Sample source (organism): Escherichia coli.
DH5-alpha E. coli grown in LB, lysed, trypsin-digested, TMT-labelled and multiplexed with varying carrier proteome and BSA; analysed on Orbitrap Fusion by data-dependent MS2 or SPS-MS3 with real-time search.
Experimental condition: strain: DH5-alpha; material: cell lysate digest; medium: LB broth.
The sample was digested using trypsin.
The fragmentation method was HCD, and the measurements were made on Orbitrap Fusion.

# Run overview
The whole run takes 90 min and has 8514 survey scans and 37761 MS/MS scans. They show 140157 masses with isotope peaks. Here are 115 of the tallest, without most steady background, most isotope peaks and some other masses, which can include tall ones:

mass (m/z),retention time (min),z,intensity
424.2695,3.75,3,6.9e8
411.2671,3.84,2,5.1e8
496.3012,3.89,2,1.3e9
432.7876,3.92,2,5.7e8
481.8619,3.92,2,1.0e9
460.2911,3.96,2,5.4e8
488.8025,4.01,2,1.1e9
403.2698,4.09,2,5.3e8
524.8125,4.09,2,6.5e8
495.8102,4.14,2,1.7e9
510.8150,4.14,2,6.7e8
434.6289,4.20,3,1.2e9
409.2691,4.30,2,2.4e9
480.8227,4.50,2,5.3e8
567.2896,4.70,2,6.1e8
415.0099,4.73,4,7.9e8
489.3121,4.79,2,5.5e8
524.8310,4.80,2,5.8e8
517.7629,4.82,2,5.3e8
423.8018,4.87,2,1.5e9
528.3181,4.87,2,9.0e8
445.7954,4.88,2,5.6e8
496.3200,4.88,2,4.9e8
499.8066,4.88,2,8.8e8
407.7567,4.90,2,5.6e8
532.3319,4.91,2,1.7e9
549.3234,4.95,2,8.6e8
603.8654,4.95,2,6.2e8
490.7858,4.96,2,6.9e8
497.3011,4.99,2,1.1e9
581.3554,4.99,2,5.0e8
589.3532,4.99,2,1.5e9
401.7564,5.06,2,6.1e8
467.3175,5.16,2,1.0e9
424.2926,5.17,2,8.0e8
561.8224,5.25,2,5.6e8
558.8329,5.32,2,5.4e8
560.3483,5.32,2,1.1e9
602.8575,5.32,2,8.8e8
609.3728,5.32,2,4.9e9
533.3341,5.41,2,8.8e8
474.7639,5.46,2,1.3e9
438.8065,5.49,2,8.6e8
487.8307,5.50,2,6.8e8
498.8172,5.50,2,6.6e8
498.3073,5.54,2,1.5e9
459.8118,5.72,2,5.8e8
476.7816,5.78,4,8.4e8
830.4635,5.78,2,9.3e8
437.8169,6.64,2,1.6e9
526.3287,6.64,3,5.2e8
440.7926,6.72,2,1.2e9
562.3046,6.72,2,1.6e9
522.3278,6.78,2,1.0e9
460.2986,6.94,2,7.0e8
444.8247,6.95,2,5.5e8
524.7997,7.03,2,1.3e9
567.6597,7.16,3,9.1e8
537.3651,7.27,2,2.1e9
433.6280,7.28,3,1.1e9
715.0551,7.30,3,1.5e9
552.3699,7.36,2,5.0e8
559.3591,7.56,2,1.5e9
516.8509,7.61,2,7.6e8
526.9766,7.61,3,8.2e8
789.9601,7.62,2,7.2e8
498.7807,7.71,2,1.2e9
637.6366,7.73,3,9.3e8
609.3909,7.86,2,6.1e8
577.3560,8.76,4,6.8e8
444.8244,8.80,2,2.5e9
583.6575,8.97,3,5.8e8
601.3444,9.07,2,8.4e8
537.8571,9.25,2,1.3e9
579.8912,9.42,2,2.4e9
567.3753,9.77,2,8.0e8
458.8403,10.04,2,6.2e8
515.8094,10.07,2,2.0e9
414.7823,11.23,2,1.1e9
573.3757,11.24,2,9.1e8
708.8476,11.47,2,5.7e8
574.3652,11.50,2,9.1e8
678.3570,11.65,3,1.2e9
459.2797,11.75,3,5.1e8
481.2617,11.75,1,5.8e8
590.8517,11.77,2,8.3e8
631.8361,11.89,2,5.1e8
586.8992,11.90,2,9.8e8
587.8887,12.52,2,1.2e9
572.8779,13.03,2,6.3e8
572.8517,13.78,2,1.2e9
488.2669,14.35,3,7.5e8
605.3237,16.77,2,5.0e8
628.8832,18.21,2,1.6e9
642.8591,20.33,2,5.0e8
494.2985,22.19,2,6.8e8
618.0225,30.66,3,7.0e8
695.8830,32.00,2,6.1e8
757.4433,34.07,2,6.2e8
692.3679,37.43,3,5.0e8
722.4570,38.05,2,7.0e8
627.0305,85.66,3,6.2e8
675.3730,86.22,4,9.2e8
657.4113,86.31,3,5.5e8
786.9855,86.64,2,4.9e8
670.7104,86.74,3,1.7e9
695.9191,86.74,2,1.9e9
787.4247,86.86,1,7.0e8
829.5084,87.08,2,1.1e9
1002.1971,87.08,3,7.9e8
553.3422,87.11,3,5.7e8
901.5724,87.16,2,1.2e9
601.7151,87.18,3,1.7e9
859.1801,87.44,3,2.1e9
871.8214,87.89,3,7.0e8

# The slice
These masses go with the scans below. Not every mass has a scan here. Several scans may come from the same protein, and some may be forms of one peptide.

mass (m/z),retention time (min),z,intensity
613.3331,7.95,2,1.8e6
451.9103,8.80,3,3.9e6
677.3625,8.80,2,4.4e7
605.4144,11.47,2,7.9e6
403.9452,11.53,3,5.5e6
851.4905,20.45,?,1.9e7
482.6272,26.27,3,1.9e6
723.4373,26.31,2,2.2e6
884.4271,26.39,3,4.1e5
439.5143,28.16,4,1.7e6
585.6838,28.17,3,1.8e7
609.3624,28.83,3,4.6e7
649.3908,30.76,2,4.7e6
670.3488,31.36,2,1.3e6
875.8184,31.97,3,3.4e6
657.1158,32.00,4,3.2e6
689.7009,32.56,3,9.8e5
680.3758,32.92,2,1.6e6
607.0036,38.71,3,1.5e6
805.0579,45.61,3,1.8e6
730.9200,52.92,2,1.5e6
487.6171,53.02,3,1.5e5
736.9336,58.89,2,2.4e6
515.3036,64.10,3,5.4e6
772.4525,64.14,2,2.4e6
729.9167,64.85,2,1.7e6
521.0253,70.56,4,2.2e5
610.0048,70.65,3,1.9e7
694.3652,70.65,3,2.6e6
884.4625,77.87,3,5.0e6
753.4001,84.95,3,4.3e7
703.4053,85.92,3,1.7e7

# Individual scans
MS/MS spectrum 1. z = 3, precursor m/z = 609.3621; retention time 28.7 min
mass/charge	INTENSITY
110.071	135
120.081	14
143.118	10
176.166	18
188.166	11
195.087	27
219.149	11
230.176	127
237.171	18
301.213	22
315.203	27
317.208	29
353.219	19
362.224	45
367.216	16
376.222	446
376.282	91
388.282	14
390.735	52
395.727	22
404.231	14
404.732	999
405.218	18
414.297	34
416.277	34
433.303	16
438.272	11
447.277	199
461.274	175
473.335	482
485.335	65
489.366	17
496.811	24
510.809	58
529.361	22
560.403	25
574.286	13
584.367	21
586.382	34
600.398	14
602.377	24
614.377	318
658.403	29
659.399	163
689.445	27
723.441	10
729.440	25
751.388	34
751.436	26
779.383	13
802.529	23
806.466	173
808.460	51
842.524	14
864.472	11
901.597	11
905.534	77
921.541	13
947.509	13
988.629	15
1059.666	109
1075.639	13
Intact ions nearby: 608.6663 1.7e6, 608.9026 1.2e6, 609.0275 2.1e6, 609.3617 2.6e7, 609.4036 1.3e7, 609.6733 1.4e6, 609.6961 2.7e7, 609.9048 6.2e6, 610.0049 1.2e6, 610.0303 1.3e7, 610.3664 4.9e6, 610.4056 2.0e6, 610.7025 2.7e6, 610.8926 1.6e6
Best match: (tmt)-ALAEHGIVFGEPK(tmt)
ID confidence: 0.99
Fragment assignments: 110.071 (imm(H)), 120.081 (imm(F)), 195.087 (internal HG), 237.171 (y_2^2+), 301.213 (b_1), 367.216 (b_5-18^2+), 376.222 (b_5^2+), 376.282 (y_1), 395.727 (b_6-18^2+), 404.732 (b_6^2+), 414.297 (b_2), 461.274 (b_7^2+), 473.335 (y_2), 485.335 (b_3), 510.809 (b_8^2+), 584.367 (y_3-18), 586.382 (a_4), 602.377 (y_3), 614.377 (b_4), 659.399 (y_4), 723.441 (a_5), 751.436 (b_5), 806.466 (y_5), 808.460 (b_6), 905.534 (y_6), 921.541 (b_7), 1075.639 (y_8)

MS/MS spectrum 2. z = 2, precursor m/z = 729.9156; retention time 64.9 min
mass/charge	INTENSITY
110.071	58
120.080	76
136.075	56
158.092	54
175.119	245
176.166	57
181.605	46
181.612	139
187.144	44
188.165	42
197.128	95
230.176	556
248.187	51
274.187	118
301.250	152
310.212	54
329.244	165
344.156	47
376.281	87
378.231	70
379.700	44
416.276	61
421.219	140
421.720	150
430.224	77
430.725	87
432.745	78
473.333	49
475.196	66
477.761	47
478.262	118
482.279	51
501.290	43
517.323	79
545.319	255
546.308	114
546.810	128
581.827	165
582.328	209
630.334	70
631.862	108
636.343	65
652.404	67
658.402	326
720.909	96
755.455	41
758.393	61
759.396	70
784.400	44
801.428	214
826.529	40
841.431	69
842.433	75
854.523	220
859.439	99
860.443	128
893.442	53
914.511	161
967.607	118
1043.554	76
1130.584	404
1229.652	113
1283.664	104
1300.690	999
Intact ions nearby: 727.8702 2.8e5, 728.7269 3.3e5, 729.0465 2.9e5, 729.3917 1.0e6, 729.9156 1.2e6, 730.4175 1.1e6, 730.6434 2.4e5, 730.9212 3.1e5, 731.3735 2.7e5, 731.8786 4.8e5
Best match: (tmt)-VSELPVLMGER
ID confidence: 0.99
Fragment assignments: 158.092 (y_1-17), 175.119 (y_1), 301.250 (a_1), 310.212 (internal LPV), 329.244 (b_1), 344.156 (y_3-17), 416.276 (b_2), 475.196 (y_4-17), 517.323 (a_3), 545.319 (b_3), 658.402 (b_4), 720.909 (p-18^2+), 755.455 (b_5), 784.400 (y_7-17), 801.428 (y_7), 826.529 (a_6), 854.523 (b_6), 914.511 (y_8), 967.607 (b_7), 1043.554 (y_9), 1130.584 (y_10)

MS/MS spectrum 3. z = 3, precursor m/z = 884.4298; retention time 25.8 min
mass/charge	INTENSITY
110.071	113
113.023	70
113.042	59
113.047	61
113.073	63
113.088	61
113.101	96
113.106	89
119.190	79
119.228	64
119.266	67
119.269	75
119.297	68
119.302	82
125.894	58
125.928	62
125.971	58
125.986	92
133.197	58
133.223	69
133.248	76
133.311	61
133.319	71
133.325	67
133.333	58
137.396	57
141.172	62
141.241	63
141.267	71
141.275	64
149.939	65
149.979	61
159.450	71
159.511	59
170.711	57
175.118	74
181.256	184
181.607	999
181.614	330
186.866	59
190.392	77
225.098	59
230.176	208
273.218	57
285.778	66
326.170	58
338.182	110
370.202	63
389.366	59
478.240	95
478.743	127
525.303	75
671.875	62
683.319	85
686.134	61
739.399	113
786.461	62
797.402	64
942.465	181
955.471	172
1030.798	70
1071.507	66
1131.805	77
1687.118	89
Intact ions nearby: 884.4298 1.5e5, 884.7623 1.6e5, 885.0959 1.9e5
Best match: (tmt)-THGVDTDYPLDHEFITGGEYR
ID confidence: 0.90
Fragment assignments: 110.071 (imm(H)), 175.118 (y_1), 338.182 (y_2), 370.202 (b_5^2+), 478.240 (b_7^2+), 525.303 (b_3), 739.399 (b_5), 942.465 (y_8), 955.471 (b_7), 1071.507 (y_9)

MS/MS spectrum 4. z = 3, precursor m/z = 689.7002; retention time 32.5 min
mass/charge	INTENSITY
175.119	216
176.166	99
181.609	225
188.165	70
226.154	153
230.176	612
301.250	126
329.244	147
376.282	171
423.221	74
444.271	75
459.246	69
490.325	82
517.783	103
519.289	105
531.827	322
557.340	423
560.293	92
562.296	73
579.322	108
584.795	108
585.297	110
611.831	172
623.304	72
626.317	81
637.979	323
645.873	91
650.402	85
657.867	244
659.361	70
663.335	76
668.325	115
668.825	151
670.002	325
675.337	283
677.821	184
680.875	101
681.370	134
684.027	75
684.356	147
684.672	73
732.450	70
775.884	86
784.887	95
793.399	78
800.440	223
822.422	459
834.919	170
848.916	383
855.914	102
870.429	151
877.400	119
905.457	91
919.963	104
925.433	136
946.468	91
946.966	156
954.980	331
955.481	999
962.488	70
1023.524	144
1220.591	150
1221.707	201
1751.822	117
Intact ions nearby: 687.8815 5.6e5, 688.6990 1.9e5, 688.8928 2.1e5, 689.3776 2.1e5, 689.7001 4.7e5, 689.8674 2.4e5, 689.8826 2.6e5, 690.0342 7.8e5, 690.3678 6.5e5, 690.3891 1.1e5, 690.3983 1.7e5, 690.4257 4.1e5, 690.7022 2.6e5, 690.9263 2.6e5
Best match: (tmt)-VQALEEANNDLENK(tmt) with a sodium ion in place of a proton (+21.982 Da); the site is not settled
ID confidence: 0.40
Fragment assignments: 301.250 (a_1), 329.244 (b_1), 376.282 (y_1), 490.325 (y_2), 684.027 (p-17^3+), 684.356 (p-17^3+ isotope), 732.450 (y_4), 1220.591 (b_9)

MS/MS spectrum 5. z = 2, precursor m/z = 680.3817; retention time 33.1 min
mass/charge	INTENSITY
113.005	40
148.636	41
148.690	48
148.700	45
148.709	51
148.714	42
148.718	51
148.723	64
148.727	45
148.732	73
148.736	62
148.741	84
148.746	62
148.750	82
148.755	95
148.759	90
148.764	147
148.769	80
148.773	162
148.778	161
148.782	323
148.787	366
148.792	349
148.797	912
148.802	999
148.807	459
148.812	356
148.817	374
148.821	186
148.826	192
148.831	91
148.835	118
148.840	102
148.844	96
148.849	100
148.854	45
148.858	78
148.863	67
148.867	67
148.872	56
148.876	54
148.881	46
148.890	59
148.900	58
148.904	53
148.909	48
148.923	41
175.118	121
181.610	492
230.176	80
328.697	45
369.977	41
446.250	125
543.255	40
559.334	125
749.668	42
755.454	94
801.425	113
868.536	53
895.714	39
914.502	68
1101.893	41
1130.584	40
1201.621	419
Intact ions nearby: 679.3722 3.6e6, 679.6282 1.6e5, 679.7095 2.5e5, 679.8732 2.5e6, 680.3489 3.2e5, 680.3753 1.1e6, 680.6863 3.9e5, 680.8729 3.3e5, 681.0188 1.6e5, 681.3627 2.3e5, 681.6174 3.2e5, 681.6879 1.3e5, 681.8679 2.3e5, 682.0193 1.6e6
Against scan 2, the neutral mass is about 99.07 Da lighter. Shared peaks include that scan's y_1, y_7 and y_8. Shifted by that mass: that scan's b_3 to 446.250 (b_2 here), b_4 to 559.334 (b_3 here), b_6 to 755.454 (b_5 here), b_7 to 868.536 (b_6 here).
Best match: (tmt)-SELPVLMGER
ID confidence: 0.70
Fragment assignments: 175.118 (y_1), 446.250 (b_2), 559.334 (b_3), 755.454 (b_5), 801.425 (y_7), 868.536 (b_6), 914.502 (y_8)

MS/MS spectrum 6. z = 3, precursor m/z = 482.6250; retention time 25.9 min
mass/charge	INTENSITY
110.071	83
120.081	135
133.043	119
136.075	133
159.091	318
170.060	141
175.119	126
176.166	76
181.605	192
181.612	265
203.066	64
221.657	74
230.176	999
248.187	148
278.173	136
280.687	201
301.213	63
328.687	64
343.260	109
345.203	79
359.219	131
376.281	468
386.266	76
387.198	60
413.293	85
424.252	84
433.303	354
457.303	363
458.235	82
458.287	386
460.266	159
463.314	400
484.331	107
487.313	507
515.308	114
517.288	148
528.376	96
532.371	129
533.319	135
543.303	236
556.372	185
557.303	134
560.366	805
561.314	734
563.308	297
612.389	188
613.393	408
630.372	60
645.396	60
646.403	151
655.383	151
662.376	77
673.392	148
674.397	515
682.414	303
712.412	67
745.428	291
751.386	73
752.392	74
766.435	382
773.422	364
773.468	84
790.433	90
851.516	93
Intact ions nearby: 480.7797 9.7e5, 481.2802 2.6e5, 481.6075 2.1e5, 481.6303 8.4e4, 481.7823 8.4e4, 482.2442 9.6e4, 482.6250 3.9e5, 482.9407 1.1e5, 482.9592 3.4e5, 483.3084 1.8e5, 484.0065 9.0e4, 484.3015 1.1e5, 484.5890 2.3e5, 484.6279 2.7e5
Best match: (tmt)-LNVGC(cam)IPSK(tmt)
ID confidence: 0.99
Fragment assignments: 133.043 (imm(C(cam))), 280.687 (y_3^2+), 343.260 (b_1), 376.281 (y_1), 457.303 (b_2), 463.314 (y_2), 528.376 (a_3), 543.303 (y_8-18^2+), 556.372 (b_3), 560.366 (y_3), 613.393 (b_4), 745.428 (a_5), 773.422 (b_5)

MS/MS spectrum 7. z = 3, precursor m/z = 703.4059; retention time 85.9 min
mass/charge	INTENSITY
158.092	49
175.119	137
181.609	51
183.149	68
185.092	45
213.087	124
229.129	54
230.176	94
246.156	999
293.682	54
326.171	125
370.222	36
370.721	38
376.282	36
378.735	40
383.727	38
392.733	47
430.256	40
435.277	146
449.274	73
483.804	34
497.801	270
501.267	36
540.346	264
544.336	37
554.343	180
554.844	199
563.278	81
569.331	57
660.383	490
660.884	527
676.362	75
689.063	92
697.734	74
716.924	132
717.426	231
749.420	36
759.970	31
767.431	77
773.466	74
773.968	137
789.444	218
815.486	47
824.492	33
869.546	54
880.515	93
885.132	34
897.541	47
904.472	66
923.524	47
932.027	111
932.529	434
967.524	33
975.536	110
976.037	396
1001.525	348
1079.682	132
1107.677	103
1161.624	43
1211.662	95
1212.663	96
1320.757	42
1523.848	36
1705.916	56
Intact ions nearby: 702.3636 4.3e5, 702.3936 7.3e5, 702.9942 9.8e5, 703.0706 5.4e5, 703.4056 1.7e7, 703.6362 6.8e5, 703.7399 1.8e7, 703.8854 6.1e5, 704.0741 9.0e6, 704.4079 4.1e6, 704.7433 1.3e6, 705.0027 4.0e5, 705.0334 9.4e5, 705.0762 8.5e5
Best match: (tmt)-AERPTLPIPDLLTTDAR
ID confidence: 0.99
Fragment assignments: 158.092 (y_1-17), 175.119 (y_1), 185.092 (internal PD-28), 213.087 (internal PD), 229.129 (y_2-17), 246.156 (y_2), 293.682 (b_3^2+), 326.171 (internal IPD), 383.727 (b_5-18^2+), 392.733 (b_5^2+), 430.256 (b_2), 449.274 (b_6^2+), 497.801 (b_7^2+), 501.267 (y_9^2+), 554.343 (b_8^2+), 554.844 (b_8^2+ isotope), 563.278 (y_5), 569.331 (b_3-17), 660.383 (b_10^2+), 660.884 (b_10^2+ isotope), 676.362 (y_6), 697.734 (p-17^3+), 716.924 (b_11^2+), 767.431 (b_5-17), 773.466 (b_12^2+), 773.968 (b_12^2+ isotope), 789.444 (y_7), 815.486 (b_13-17^2+), 869.546 (a_6), 880.515 (b_6-17), 897.541 (b_6), 904.472 (y_8), 923.524 (b_15-17^2+), 932.027 (b_15^2+), 1001.525 (y_9), 1079.682 (a_8), 1107.677 (b_8), 1211.662 (y_11), 1212.663 (y_11 isotope)

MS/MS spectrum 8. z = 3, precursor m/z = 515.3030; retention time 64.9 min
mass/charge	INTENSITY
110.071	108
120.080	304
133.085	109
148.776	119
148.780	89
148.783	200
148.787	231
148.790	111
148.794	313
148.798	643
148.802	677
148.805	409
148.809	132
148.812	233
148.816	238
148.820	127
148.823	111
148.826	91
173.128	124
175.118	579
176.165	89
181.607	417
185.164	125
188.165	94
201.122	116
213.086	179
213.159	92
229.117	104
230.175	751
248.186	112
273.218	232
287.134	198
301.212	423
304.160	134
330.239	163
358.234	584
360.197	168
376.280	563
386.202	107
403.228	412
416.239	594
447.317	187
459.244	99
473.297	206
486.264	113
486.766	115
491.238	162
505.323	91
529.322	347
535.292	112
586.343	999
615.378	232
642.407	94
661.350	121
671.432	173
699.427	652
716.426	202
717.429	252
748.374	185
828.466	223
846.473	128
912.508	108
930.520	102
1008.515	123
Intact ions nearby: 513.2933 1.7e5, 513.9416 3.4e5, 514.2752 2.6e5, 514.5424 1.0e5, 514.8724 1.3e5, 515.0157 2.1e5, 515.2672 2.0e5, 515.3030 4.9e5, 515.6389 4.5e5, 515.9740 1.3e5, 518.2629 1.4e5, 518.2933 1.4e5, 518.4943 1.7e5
Best match: (tmt)-ADLGLETVIVER
ID confidence: 0.99
Fragment assignments: 175.118 (y_1), 273.218 (a_1), 287.134 (y_2-17), 301.212 (b_1), 304.160 (y_2), 386.202 (y_3-17), 403.228 (y_3), 416.239 (b_2), 529.322 (b_3), 586.343 (b_4), 615.378 (y_5), 671.432 (a_5), 699.427 (b_5), 716.426 (y_6), 828.466 (b_6)

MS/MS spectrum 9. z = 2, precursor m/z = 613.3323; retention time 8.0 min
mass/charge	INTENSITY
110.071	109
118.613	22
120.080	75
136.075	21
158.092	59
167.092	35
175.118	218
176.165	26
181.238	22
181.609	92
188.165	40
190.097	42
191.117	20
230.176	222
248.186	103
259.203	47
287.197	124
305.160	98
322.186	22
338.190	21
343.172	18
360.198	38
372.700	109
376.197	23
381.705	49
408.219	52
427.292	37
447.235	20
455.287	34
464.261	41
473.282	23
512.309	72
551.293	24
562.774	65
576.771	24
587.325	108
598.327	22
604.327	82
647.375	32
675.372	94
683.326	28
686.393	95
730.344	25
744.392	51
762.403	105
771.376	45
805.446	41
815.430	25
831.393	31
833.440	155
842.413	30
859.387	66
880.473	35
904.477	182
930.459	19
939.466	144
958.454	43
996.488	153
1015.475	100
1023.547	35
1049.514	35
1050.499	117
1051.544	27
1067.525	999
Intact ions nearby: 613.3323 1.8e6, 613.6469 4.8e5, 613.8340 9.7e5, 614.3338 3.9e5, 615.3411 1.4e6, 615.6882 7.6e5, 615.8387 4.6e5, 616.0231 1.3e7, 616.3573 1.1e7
Best match: (tmt)-GPAGYSAAFR
ID confidence: 0.99
Fragment assignments: 120.080 (imm(F)), 136.075 (imm(Y)), 158.092 (y_1-17), 175.118 (y_1), 287.197 (b_1), 305.160 (y_2-17), 322.186 (y_2), 376.197 (y_3-17), 427.292 (a_3), 447.235 (y_4-17), 455.287 (b_3), 464.261 (y_4), 512.309 (b_4), 551.293 (y_5), 604.327 (p-18^2+), 647.375 (a_5), 675.372 (b_5), 744.392 (b_6-18), 762.403 (b_6), 771.376 (y_7), 805.446 (a_7), 815.430 (b_7-18), 833.440 (b_7), 842.413 (y_8), 904.477 (b_8), 939.466 (y_9), 1023.547 (a_9), 1051.544 (b_9)

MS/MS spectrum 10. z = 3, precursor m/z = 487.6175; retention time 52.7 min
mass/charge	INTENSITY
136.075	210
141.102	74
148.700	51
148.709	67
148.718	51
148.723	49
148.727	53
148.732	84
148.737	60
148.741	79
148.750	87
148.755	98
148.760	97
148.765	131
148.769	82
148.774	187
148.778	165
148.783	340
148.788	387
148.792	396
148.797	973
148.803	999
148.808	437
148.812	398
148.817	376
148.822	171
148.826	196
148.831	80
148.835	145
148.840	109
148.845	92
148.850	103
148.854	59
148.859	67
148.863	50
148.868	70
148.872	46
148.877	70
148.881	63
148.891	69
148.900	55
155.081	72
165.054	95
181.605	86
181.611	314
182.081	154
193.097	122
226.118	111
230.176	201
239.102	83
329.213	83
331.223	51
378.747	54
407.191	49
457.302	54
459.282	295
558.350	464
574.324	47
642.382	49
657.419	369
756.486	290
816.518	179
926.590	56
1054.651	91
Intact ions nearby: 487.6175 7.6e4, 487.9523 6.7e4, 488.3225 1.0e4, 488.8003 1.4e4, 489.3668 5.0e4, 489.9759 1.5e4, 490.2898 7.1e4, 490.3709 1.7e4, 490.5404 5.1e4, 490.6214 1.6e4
Best match: (tmt)-TQVVVLGAGPAGY
ID confidence: 0.99
Fragment assignments: 136.075 (imm(Y)), 182.081 (y_1), 239.102 (y_2), 331.223 (b_1), 407.191 (y_4), 459.282 (b_2), 558.350 (b_3), 657.419 (b_4), 756.486 (b_5), 926.590 (b_7), 1054.651 (b_9)

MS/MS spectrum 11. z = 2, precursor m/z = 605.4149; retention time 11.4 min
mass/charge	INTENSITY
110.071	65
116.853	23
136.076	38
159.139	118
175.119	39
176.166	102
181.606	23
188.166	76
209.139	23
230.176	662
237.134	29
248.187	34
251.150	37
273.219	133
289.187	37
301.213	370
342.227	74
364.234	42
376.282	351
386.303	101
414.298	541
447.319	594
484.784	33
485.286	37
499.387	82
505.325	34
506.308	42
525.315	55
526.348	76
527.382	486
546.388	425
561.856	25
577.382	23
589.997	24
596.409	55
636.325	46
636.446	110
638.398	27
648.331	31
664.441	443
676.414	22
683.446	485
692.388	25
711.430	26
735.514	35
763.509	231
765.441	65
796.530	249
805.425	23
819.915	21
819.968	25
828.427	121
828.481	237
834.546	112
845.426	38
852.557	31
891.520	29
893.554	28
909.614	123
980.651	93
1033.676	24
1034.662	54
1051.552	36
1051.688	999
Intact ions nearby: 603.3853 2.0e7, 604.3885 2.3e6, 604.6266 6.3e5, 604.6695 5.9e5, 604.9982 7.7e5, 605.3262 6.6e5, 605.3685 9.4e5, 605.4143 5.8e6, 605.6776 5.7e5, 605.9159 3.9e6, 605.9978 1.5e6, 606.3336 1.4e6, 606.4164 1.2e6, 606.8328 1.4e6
Best match: (tmt)-ALLHVAK(tmt)
ID confidence: 0.99
Fragment assignments: 110.071 (imm(H)), 209.139 (internal HV-28), 237.134 (internal HV), 273.219 (a_1), 301.213 (b_1), 342.227 (y_4^2+), 376.282 (y_1), 386.303 (a_2), 414.298 (b_2), 447.319 (y_2), 499.387 (a_3), 527.382 (b_3), 546.388 (y_3), 596.409 (p-18^2+), 636.446 (a_4), 664.441 (b_4), 683.446 (y_4), 735.514 (a_5), 763.509 (b_5), 796.530 (y_5), 834.546 (b_6), 909.614 (y_6)

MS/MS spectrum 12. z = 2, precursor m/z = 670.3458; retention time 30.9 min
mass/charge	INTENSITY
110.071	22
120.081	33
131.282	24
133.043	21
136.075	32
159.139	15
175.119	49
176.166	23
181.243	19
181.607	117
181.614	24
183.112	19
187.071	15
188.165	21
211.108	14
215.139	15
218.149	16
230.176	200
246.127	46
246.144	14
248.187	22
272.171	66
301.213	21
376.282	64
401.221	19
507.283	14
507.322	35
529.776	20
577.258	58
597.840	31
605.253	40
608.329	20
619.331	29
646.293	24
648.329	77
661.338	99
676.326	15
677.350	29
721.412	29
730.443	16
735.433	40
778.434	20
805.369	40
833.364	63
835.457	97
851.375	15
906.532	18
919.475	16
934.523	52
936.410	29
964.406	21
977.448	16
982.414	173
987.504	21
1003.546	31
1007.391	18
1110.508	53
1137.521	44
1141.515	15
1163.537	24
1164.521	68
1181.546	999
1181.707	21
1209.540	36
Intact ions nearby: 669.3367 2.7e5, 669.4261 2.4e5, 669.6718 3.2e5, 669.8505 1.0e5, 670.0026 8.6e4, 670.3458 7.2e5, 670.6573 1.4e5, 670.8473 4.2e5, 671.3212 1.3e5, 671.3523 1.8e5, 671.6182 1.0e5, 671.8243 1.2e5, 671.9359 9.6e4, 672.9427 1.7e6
Best match: (tmt)-YNTLGGVC(cam)LN
ID confidence: 0.80
Fragment assignments: 133.043 (imm(C(cam))), 136.075 (imm(Y)), 246.144 (y_2), 507.283 (b_2), 608.329 (b_3), 721.412 (b_4), 778.434 (b_5), 835.457 (b_6), 906.532 (a_7), 934.523 (b_7)

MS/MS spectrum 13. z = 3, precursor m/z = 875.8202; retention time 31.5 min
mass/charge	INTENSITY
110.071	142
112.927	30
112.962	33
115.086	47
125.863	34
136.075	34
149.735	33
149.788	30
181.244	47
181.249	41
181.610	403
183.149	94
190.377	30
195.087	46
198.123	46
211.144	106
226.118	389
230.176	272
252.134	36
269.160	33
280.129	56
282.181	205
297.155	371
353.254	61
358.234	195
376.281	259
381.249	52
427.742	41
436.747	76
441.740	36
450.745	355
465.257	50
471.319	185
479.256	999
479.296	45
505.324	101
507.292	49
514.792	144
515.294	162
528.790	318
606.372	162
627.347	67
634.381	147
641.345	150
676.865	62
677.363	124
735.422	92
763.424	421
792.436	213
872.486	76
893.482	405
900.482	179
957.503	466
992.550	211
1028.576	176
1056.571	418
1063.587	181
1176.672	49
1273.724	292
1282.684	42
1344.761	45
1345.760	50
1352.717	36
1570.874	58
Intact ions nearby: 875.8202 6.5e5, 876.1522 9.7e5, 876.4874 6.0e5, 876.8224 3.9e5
Best match: (tmt)-QIYEHGVPQAPLAVTGETEK(tmt)
ID confidence: 0.99
Fragment assignments: 110.071 (imm(H)), 136.075 (imm(Y)), 183.149 (internal PL-28), 195.087 (internal HG), 198.123 (internal PQ-28), 211.144 (internal PL), 226.118 (internal PQ), 282.181 (internal APL), 297.155 (internal PQA), 358.234 (b_1), 376.281 (y_1), 381.249 (internal PLAV), 441.740 (b_5-18^2+), 450.745 (b_5^2+), 471.319 (b_2), 479.256 (b_6^2+), 505.324 (y_2), 507.292 (internal PQAPL), 528.790 (b_7^2+), 606.372 (y_3), 634.381 (b_3), 641.345 (b_9^2+), 676.865 (b_10^2+), 763.424 (b_4), 792.436 (y_5), 872.486 (a_5), 893.482 (y_6), 900.482 (b_5), 957.503 (b_6), 992.550 (y_7), 1028.576 (a_7), 1056.571 (b_7), 1063.587 (y_8), 1176.672 (y_9), 1273.724 (y_10), 1344.761 (y_11), 1345.760 (y_11 isotope), 1352.717 (b_10)

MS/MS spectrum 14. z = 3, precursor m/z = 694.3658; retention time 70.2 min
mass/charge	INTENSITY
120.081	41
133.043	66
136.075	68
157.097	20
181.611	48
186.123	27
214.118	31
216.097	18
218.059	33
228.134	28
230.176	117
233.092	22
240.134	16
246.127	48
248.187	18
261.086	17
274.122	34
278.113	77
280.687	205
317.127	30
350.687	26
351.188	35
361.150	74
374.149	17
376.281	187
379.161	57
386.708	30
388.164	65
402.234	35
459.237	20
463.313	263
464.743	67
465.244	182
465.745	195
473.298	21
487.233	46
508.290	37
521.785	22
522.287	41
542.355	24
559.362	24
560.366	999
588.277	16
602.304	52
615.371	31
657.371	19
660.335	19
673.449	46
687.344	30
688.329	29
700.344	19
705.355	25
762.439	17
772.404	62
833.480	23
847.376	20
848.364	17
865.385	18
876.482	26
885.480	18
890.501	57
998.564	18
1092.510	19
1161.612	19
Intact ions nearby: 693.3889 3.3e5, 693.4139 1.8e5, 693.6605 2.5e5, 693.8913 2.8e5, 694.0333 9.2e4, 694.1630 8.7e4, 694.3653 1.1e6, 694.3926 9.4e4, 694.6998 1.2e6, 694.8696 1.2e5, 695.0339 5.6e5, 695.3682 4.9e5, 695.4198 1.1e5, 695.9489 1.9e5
Against scan 6, the neutral mass is about 635.22 Da heavier. Shared peaks include scan 6's y_1, y_2, y_3 and y_3^2+. Shifted by that mass: scan 6's b_2 to 1092.510 (b_10 here).
Best match: YNTLGGVC(cam)LNVGC(cam)IPSK(tmt)
ID confidence: 0.99
Fragment assignments: 133.043 (imm(C(cam))), 136.075 (imm(Y)), 157.097 (internal GV), 186.123 (internal NV-28), 214.118 (internal NV), 216.097 (internal NT), 218.059 (internal GC(cam)), 228.134 (internal LN), 246.127 (internal C(cam)L-28), 261.086 (b_2-17), 274.122 (internal C(cam)L), 278.113 (b_2), 280.687 (y_3^2+), 317.127 (internal GVC(cam)), 361.150 (b_3-18), 374.149 (internal GGVC(cam)), 376.281 (y_1), 379.161 (b_3), 388.164 (internal C(cam)LN), 463.313 (y_2), 487.233 (internal VC(cam)LN), 542.355 (y_3-18), 560.366 (y_3), 588.277 (b_6-18), 673.449 (y_4), 687.344 (b_7-18), 688.329 (b_7-17), 705.355 (b_7), 833.480 (y_5), 847.376 (b_8-18), 848.364 (b_8-17), 865.385 (b_8), 890.501 (y_6), 1092.510 (b_10)

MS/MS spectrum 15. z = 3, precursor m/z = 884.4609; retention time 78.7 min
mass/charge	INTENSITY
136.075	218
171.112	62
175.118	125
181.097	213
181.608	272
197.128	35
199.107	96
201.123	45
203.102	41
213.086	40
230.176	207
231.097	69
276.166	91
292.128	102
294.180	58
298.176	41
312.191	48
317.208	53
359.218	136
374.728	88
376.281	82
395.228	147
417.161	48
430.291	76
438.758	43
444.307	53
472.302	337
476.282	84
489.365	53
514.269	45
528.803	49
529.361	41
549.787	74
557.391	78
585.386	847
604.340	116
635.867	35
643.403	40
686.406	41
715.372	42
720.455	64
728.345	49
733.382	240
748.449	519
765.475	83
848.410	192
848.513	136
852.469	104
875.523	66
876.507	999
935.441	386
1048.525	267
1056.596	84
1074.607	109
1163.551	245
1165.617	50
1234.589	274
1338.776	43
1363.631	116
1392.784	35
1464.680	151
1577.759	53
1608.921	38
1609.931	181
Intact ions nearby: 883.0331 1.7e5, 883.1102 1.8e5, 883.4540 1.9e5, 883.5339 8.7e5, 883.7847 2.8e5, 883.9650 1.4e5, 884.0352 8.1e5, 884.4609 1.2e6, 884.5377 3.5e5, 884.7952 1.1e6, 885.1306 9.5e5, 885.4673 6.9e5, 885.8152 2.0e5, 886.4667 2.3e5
Best match: (tmt)-ELIYQPTLTEADLSDEQTVTR
ID confidence: 0.99
Fragment assignments: 136.075 (imm(Y)), 171.112 (internal PT-28), 175.118 (y_1), 181.097 (internal PT-18), 199.107 (internal PT), 201.123 (internal LS), 203.102 (internal TE-28), 213.086 (internal TE-18), 231.097 (internal TE), 276.166 (y_2), 292.128 (internal YQ), 294.180 (internal PTL-18), 312.191 (internal PTL), 417.161 (internal TEAD), 476.282 (y_4), 557.391 (a_3), 604.340 (y_5), 715.372 (y_6-18), 733.382 (y_6), 748.449 (b_4), 848.410 (y_7), 876.507 (b_5), 935.441 (y_8), 1048.525 (y_9), 1056.596 (b_7-18), 1074.607 (b_7), 1163.551 (y_10), 1234.589 (y_11), 1363.631 (y_12), 1464.680 (y_13), 1577.759 (y_14)

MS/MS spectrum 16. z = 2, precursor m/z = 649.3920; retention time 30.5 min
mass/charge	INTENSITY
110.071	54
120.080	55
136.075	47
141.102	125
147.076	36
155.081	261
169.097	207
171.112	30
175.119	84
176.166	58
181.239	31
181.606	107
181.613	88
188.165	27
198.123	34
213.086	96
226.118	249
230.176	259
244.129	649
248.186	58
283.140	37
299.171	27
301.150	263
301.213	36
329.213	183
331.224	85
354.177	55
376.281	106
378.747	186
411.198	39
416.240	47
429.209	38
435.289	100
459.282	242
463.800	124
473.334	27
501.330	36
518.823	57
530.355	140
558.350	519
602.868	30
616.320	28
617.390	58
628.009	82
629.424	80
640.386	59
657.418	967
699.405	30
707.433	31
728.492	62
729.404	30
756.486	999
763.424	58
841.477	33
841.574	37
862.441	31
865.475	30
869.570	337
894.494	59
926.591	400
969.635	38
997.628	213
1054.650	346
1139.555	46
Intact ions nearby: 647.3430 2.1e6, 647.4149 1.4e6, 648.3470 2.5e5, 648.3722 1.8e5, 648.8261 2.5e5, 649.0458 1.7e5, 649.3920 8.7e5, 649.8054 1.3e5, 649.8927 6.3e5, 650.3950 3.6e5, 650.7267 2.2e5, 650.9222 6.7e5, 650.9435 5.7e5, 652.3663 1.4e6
Compared with scan 10, the neutral mass is about 163.06 Da lighter. Recurring here: that scan's b_1, b_2, b_3, b_4, b_5, b_7 and b_9. Moved by the same mass: scan 10's y_4 to 244.129 (y_3 here).
Best match: (tmt)-TQVVVLGAGPAG
ID confidence: 0.99
Fragment assignments: 141.102 (internal PA-28), 147.076 (y_2), 155.081 (internal GP), 169.097 (internal PA), 171.112 (internal LG), 226.118 (y_3-18), 244.129 (y_3), 283.140 (y_4-18), 299.171 (internal LGAG), 301.150 (y_4), 331.224 (b_1), 429.209 (y_6), 459.282 (b_2), 530.355 (a_3), 558.350 (b_3), 629.424 (a_4), 640.386 (p-18^2+), 657.418 (b_4), 728.492 (a_5), 756.486 (b_5), 841.574 (a_6), 869.570 (b_6), 926.591 (b_7), 969.635 (a_8), 997.628 (b_8), 1054.650 (b_9)

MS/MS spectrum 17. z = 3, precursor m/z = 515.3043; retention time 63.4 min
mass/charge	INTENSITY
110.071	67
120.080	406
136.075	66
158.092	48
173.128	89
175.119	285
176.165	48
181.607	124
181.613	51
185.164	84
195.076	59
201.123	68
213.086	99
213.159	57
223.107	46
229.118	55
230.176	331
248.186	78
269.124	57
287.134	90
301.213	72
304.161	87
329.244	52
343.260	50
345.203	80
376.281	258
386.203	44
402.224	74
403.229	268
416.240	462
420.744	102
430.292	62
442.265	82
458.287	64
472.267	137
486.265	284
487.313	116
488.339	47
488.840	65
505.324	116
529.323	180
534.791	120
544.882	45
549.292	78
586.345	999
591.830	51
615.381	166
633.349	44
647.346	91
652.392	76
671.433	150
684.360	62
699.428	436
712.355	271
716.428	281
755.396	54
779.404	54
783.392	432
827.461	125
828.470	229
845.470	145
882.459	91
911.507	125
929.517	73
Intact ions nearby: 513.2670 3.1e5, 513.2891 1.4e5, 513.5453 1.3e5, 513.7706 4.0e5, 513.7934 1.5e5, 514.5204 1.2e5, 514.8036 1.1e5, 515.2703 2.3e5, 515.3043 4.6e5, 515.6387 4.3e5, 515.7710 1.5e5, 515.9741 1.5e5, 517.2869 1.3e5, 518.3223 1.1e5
Same precursor as scan 8, but 2 min earlier. Shared peaks include scan 8's b_4, b_5, b_6, y_1, y_2, y_3, y_5 and y_6.
Best match: (tmt)-ADLGLETVIVER
ID confidence: 0.99
Fragment assignments: 158.092 (y_1-17), 173.128 (internal TV-28), 175.119 (y_1), 185.164 (internal VI-28), 201.123 (internal TV), 213.159 (internal VI), 229.118 (internal DL), 287.134 (y_2-17), 301.213 (b_1), 304.161 (y_2), 386.203 (y_3-17), 403.229 (y_3), 416.240 (b_2), 529.323 (b_3), 586.345 (b_4), 615.381 (y_5), 671.433 (a_5), 699.428 (b_5), 716.428 (y_6), 827.461 (y_7-18), 828.470 (b_6), 845.470 (y_7), 911.507 (b_7-18), 929.517 (b_7)

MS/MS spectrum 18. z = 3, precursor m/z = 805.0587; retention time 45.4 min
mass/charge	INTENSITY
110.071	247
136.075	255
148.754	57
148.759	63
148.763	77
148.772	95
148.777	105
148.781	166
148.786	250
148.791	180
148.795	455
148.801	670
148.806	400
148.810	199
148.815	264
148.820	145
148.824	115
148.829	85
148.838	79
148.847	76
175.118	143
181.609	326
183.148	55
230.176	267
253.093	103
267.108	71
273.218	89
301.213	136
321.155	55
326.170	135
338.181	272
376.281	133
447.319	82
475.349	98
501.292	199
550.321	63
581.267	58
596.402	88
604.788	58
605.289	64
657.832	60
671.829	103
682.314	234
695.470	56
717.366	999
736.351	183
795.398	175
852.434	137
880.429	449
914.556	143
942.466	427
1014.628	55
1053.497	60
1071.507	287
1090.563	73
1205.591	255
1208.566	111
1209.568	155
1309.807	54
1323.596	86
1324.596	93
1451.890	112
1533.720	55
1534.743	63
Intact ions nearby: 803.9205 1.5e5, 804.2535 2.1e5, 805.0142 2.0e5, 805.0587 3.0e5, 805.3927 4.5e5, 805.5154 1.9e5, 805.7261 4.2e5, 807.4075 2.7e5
Relative to scan 3, this peptide measures about 238.11 Da lighter. The peaks in common include scan 3's y_1, y_2, y_8 and y_9. Moved by the same mass: that scan's b_5 to 501.292 (b_3 here), b_7 to 717.366 (b_5 here).
Best match: (tmt)-GVDTDYPLDHEFITGGEYR
ID confidence: 0.99
Fragment assignments: 110.071 (imm(H)), 136.075 (imm(Y)), 175.118 (y_1), 253.093 (internal DH), 267.108 (internal HE), 321.155 (y_2-17), 326.170 (internal PLD), 338.181 (y_2), 501.292 (b_3), 581.267 (y_5), 604.788 (y_10^2+), 605.289 (y_10^2+ isotope), 671.829 (b_10^2+), 682.314 (y_6), 717.366 (b_5), 736.351 (b_11^2+), 795.398 (y_7), 852.434 (a_6), 880.429 (b_6), 942.466 (y_8), 1053.497 (y_9-18), 1071.507 (y_9), 1090.563 (b_8), 1205.591 (b_9), 1208.566 (y_10), 1209.568 (y_10 isotope), 1323.596 (y_11), 1324.596 (y_11 isotope), 1533.720 (y_13)

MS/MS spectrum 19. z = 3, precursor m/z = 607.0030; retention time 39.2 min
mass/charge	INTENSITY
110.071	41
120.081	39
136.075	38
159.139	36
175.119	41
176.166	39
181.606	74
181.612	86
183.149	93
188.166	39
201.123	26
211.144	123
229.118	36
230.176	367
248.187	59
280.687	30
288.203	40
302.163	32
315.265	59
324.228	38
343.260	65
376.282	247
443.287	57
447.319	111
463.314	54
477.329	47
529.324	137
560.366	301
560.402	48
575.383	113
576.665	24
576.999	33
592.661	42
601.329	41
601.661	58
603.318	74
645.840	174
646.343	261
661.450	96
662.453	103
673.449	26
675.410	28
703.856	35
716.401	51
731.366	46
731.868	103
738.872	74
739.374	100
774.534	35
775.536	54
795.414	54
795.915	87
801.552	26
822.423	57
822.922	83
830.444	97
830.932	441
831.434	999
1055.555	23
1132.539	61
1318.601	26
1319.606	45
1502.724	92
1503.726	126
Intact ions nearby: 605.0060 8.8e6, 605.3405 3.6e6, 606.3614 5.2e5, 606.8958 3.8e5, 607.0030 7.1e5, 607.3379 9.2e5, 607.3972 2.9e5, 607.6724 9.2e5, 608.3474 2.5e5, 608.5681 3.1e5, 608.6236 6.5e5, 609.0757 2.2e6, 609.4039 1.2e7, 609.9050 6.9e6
Compared with scan 14, the neutral mass is about 262.09 Da lighter. Recurring here: scan 14's y_1, y_2, y_3, y_3^2+ and y_4.
Best match: (tmt)-GGVC(cam)LNVGC(cam)IPSK(tmt)
ID confidence: 0.99
Fragment assignments: 280.687 (y_3^2+), 376.282 (y_1), 443.287 (b_3), 463.314 (y_2), 560.366 (y_3), 601.329 (p-17^3+), 601.661 (p-17^3+ isotope), 603.318 (b_4), 673.449 (y_4), 716.401 (b_5), 830.444 (b_6)

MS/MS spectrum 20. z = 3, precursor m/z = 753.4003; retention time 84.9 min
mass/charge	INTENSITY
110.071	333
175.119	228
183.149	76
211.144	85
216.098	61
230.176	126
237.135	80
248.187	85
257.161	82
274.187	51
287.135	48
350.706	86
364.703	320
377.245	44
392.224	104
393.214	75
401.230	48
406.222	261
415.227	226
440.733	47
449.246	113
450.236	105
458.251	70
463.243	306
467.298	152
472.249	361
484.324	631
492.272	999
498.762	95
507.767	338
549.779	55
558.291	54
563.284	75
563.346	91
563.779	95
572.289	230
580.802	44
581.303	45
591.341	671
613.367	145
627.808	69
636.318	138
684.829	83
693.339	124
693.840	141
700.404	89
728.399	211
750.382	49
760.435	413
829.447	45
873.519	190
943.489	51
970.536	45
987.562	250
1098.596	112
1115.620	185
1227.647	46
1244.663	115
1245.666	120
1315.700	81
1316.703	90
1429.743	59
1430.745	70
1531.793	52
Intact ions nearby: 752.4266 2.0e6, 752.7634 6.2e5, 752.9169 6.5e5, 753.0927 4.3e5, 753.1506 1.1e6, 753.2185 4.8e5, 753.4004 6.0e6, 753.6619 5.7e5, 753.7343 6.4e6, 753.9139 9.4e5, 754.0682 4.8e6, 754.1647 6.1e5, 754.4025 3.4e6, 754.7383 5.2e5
Best match: (tmt)-FDVHTNAEQNLFEPIVR
ID confidence: 0.99
Fragment assignments: 110.071 (imm(H)), 175.119 (y_1), 183.149 (internal PI-28), 211.144 (internal PI), 216.098 (internal TN), 237.135 (internal VH), 257.161 (y_2-17), 274.187 (y_2), 287.135 (internal TNA), 364.703 (b_4^2+), 377.245 (b_1), 406.222 (b_5-18^2+), 415.227 (b_5^2+), 463.243 (b_6-18^2+), 467.298 (y_4-17), 472.249 (b_6^2+), 484.324 (y_4), 492.272 (b_2), 498.762 (b_7-18^2+), 507.767 (b_7^2+), 563.284 (b_8-18^2+), 563.346 (a_3), 563.779 (b_8-17^2+), 572.289 (b_8^2+), 591.341 (b_3), 613.367 (y_5), 627.808 (b_9-17^2+), 636.318 (b_9^2+), 684.829 (b_10-17^2+), 693.339 (b_10^2+), 693.840 (b_10^2+ isotope), 700.404 (a_4), 728.399 (b_4), 760.435 (y_6), 829.447 (b_5), 873.519 (y_7), 943.489 (b_6), 970.536 (y_8-17), 987.562 (y_8), 1098.596 (y_9-17), 1115.620 (y_9), 1227.647 (y_10-17), 1244.663 (y_10), 1245.666 (y_10 isotope), 1315.700 (y_11), 1316.703 (y_11 isotope), 1429.743 (y_12), 1430.745 (y_12 isotope)

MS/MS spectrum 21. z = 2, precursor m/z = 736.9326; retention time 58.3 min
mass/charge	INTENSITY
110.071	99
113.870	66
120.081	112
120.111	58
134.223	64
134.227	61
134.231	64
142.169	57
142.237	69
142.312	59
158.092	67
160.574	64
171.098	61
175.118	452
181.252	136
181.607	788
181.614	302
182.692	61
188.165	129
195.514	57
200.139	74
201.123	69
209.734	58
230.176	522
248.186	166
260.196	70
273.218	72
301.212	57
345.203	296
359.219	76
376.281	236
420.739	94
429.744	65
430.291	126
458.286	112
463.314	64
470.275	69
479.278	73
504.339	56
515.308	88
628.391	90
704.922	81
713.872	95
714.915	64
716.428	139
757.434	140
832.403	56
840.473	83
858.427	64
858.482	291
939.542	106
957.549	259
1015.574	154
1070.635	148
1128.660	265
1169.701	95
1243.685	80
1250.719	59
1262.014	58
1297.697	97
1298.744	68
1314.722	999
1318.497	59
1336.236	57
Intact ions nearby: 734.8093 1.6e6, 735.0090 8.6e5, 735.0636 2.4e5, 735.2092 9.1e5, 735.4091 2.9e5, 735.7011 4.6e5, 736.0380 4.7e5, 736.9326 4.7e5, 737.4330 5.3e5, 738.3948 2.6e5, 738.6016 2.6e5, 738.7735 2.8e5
Against scan 8, this peptide measures about 71.04 Da lighter. Recurring here: scan 8's y_1 and y_6. Shifted by that mass: scan 8's b_2 to 345.203 (b_1 here), b_3 to 458.286 (b_2 here), b_4 to 515.308 (b_3 here), b_5 to 628.391 (b_4 here), b_6 to 757.434 (b_5 here).
Best match: (tmt)-DLGLETVIVER
ID confidence: 0.99
Fragment assignments: 158.092 (y_1-17), 175.118 (y_1), 345.203 (b_1), 430.291 (a_2), 458.286 (b_2), 515.308 (b_3), 628.391 (b_4), 716.428 (y_6), 757.434 (b_5), 840.473 (b_6-18), 858.482 (b_6), 939.542 (b_7-18), 957.549 (b_7), 1015.574 (y_9), 1070.635 (b_8), 1128.660 (y_10), 1169.701 (b_9), 1298.744 (b_10)

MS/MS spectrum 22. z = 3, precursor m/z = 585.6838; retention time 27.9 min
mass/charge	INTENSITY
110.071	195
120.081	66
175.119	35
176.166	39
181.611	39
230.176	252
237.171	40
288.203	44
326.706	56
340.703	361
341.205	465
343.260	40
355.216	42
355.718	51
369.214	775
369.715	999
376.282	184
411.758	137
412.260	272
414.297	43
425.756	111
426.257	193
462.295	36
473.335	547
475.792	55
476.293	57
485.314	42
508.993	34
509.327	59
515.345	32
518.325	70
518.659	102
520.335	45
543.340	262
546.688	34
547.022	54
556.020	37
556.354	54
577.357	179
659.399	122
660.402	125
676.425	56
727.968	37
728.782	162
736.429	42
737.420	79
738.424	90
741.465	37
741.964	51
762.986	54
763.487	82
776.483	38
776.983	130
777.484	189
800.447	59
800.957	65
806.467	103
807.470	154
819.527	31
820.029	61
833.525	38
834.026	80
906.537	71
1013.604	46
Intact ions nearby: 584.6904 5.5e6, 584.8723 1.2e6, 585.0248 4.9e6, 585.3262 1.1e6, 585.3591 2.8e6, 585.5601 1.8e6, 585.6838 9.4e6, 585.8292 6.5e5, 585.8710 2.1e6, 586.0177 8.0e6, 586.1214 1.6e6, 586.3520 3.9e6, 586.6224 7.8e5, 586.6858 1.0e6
Against scan 1, the neutral mass is about 71.03 Da lighter. The peaks in common include scan 1's y_1, y_2, y_2^2+, y_4 and y_5. Moved by the same mass, divided by the ion's charge: scan 1's b_2 to 343.260 (b_1 here), b_3 to 414.297 (b_2 here), b_4 to 543.340 (b_3 here), b_5^2+ to 340.703 (b_4^2+ here), b_6 to 737.420 (b_5 here).
Best match: (tmt)-LAEHGIVFGEPK(tmt)
ID confidence: 0.99
Fragment assignments: 110.071 (imm(H)), 120.081 (imm(F)), 237.171 (y_2^2+), 340.703 (b_4^2+), 343.260 (b_1), 369.214 (b_5^2+), 376.282 (y_1), 414.297 (b_2), 425.756 (b_6^2+), 473.335 (y_2), 515.345 (a_3), 543.340 (b_3), 659.399 (y_4), 737.420 (b_5), 806.467 (y_5)

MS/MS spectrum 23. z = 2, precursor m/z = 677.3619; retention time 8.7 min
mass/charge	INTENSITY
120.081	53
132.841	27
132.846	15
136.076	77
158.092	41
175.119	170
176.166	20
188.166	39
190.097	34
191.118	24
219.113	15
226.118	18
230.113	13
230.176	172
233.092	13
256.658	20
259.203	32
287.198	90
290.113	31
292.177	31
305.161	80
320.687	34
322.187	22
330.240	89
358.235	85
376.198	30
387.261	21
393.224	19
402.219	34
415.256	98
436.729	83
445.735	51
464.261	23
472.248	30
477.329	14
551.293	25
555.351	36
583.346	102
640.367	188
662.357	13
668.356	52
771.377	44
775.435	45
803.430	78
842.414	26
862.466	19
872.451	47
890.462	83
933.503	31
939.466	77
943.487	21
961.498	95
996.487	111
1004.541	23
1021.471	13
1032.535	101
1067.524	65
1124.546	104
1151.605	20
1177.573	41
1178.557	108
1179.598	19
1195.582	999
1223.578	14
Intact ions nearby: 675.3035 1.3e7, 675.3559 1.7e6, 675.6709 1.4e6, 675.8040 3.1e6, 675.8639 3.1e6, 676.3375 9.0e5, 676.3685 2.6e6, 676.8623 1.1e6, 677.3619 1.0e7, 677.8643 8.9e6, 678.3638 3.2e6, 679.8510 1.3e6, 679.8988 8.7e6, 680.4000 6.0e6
Relative to scan 9, the neutral mass is about 128.06 Da heavier. Recurring here: that scan's y_1, y_2, y_4, y_5, y_7, y_8 and y_9. Shifted by that mass: that scan's b_3 to 583.346 (b_5 here), b_4 to 640.367 (b_6 here), b_5 to 803.430 (b_7 here), b_6 to 890.462 (b_8 here), b_7 to 961.498 (b_9 here).
Best match: (tmt)-GAGPAGYSAAFR
ID confidence: 0.99
Fragment assignments: 120.081 (imm(F)), 136.076 (imm(Y)), 158.092 (y_1-17), 175.119 (y_1), 191.118 (internal AF-28), 219.113 (internal AF), 226.118 (internal AGP), 230.113 (internal SAA), 305.161 (y_2-17), 322.187 (y_2), 376.198 (y_3-17), 393.224 (y_3), 464.261 (y_4), 551.293 (y_5), 583.346 (b_5), 640.367 (b_6), 668.356 (p-18^2+), 771.377 (y_7), 775.435 (a_7), 803.430 (b_7), 842.414 (y_8), 862.466 (a_8), 872.451 (b_8-18), 890.462 (b_8), 933.503 (a_9), 939.466 (y_9), 943.487 (b_9-18), 961.498 (b_9), 996.487 (y_10), 1004.541 (a_10), 1032.535 (b_10), 1067.524 (y_11), 1151.605 (a_11), 1179.598 (b_11)

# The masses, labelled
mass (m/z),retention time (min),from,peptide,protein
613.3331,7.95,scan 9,(tmt)-GPAGYSAAFR,lpdA
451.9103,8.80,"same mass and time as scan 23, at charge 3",(tmt)-GAGPAGYSAAFR,lpdA
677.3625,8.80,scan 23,(tmt)-GAGPAGYSAAFR,lpdA
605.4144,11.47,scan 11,(tmt)-ALLHVAK(tmt),lpdA
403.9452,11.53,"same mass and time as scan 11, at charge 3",(tmt)-ALLHVAK(tmt),lpdA
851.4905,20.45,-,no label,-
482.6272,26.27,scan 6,(tmt)-LNVGC(cam)IPSK(tmt),lpdA
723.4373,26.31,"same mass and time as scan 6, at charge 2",(tmt)-LNVGC(cam)IPSK(tmt),lpdA
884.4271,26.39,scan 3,(tmt)-THGVDTDYPLDHEFITGGEYR,gyrB
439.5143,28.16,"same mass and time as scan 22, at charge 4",(tmt)-LAEHGIVFGEPK(tmt),lpdA
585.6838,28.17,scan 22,(tmt)-LAEHGIVFGEPK(tmt),lpdA
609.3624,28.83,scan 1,(tmt)-ALAEHGIVFGEPK(tmt),lpdA
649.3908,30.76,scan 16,(tmt)-TQVVVLGAGPAG,lpdA
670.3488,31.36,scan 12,(tmt)-YNTLGGVC(cam)LN (uncertain),"lpdA, if the peptide is right"
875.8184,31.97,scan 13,(tmt)-QIYEHGVPQAPLAVTGETEK(tmt),gyrB
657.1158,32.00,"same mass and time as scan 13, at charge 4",(tmt)-QIYEHGVPQAPLAVTGETEK(tmt),gyrB
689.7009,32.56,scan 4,"(tmt)-VQALEEANNDLENK(tmt) plus a sodium ion in place of a proton (+21.982 Da), site not determined (only a guess)","KRT9 of Homo sapiens (or a close relative), a contaminant, if the peptide is right"
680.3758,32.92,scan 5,(tmt)-SELPVLMGER (uncertain),"cueO, if the peptide is right"
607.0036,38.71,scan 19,(tmt)-GGVC(cam)LNVGC(cam)IPSK(tmt),lpdA
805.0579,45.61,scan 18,(tmt)-GVDTDYPLDHEFITGGEYR,gyrB
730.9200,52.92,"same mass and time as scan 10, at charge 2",(tmt)-TQVVVLGAGPAGY,lpdA
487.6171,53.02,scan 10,(tmt)-TQVVVLGAGPAGY,lpdA
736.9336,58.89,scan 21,(tmt)-DLGLETVIVER,lpdA
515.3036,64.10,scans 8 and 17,(tmt)-ADLGLETVIVER,lpdA
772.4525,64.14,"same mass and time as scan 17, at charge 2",(tmt)-ADLGLETVIVER,lpdA
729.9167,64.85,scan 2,(tmt)-VSELPVLMGER,cueO
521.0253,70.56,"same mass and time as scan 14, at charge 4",YNTLGGVC(cam)LNVGC(cam)IPSK(tmt),lpdA
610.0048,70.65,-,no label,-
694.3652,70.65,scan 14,YNTLGGVC(cam)LNVGC(cam)IPSK(tmt),lpdA
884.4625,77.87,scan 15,(tmt)-ELIYQPTLTEADLSDEQTVTR,gyrB
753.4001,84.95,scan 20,(tmt)-FDVHTNAEQNLFEPIVR,gyrB
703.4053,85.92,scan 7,(tmt)-AERPTLPIPDLLTTDAR,cueO

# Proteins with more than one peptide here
- Scans 1, 6, 8, 9, 10, 11, 14, 16, 17, 19, 21, 22 and 23: 12 peptides of Dihydrolipoyl dehydrogenase (lpdA, P0A9P2). These scans cover residues 7-24, 26-61 and 68-80 of its 474 residues. Scan 12 may belong here too.
- Scans 2 and 7: 2 peptides of Multicopper oxidase CueO (cueO, P36649). These scans cover residues 29-45 and 270-280 of its 516 residues. Scan 5 may belong here too.
- Scans 3, 13, 15, 18 and 20: 5 peptides of DNA gyrase subunit B (gyrB, P0AES7). These scans cover residues 143-162, 608-628, 649-665 and 668-688 of its 804 residues.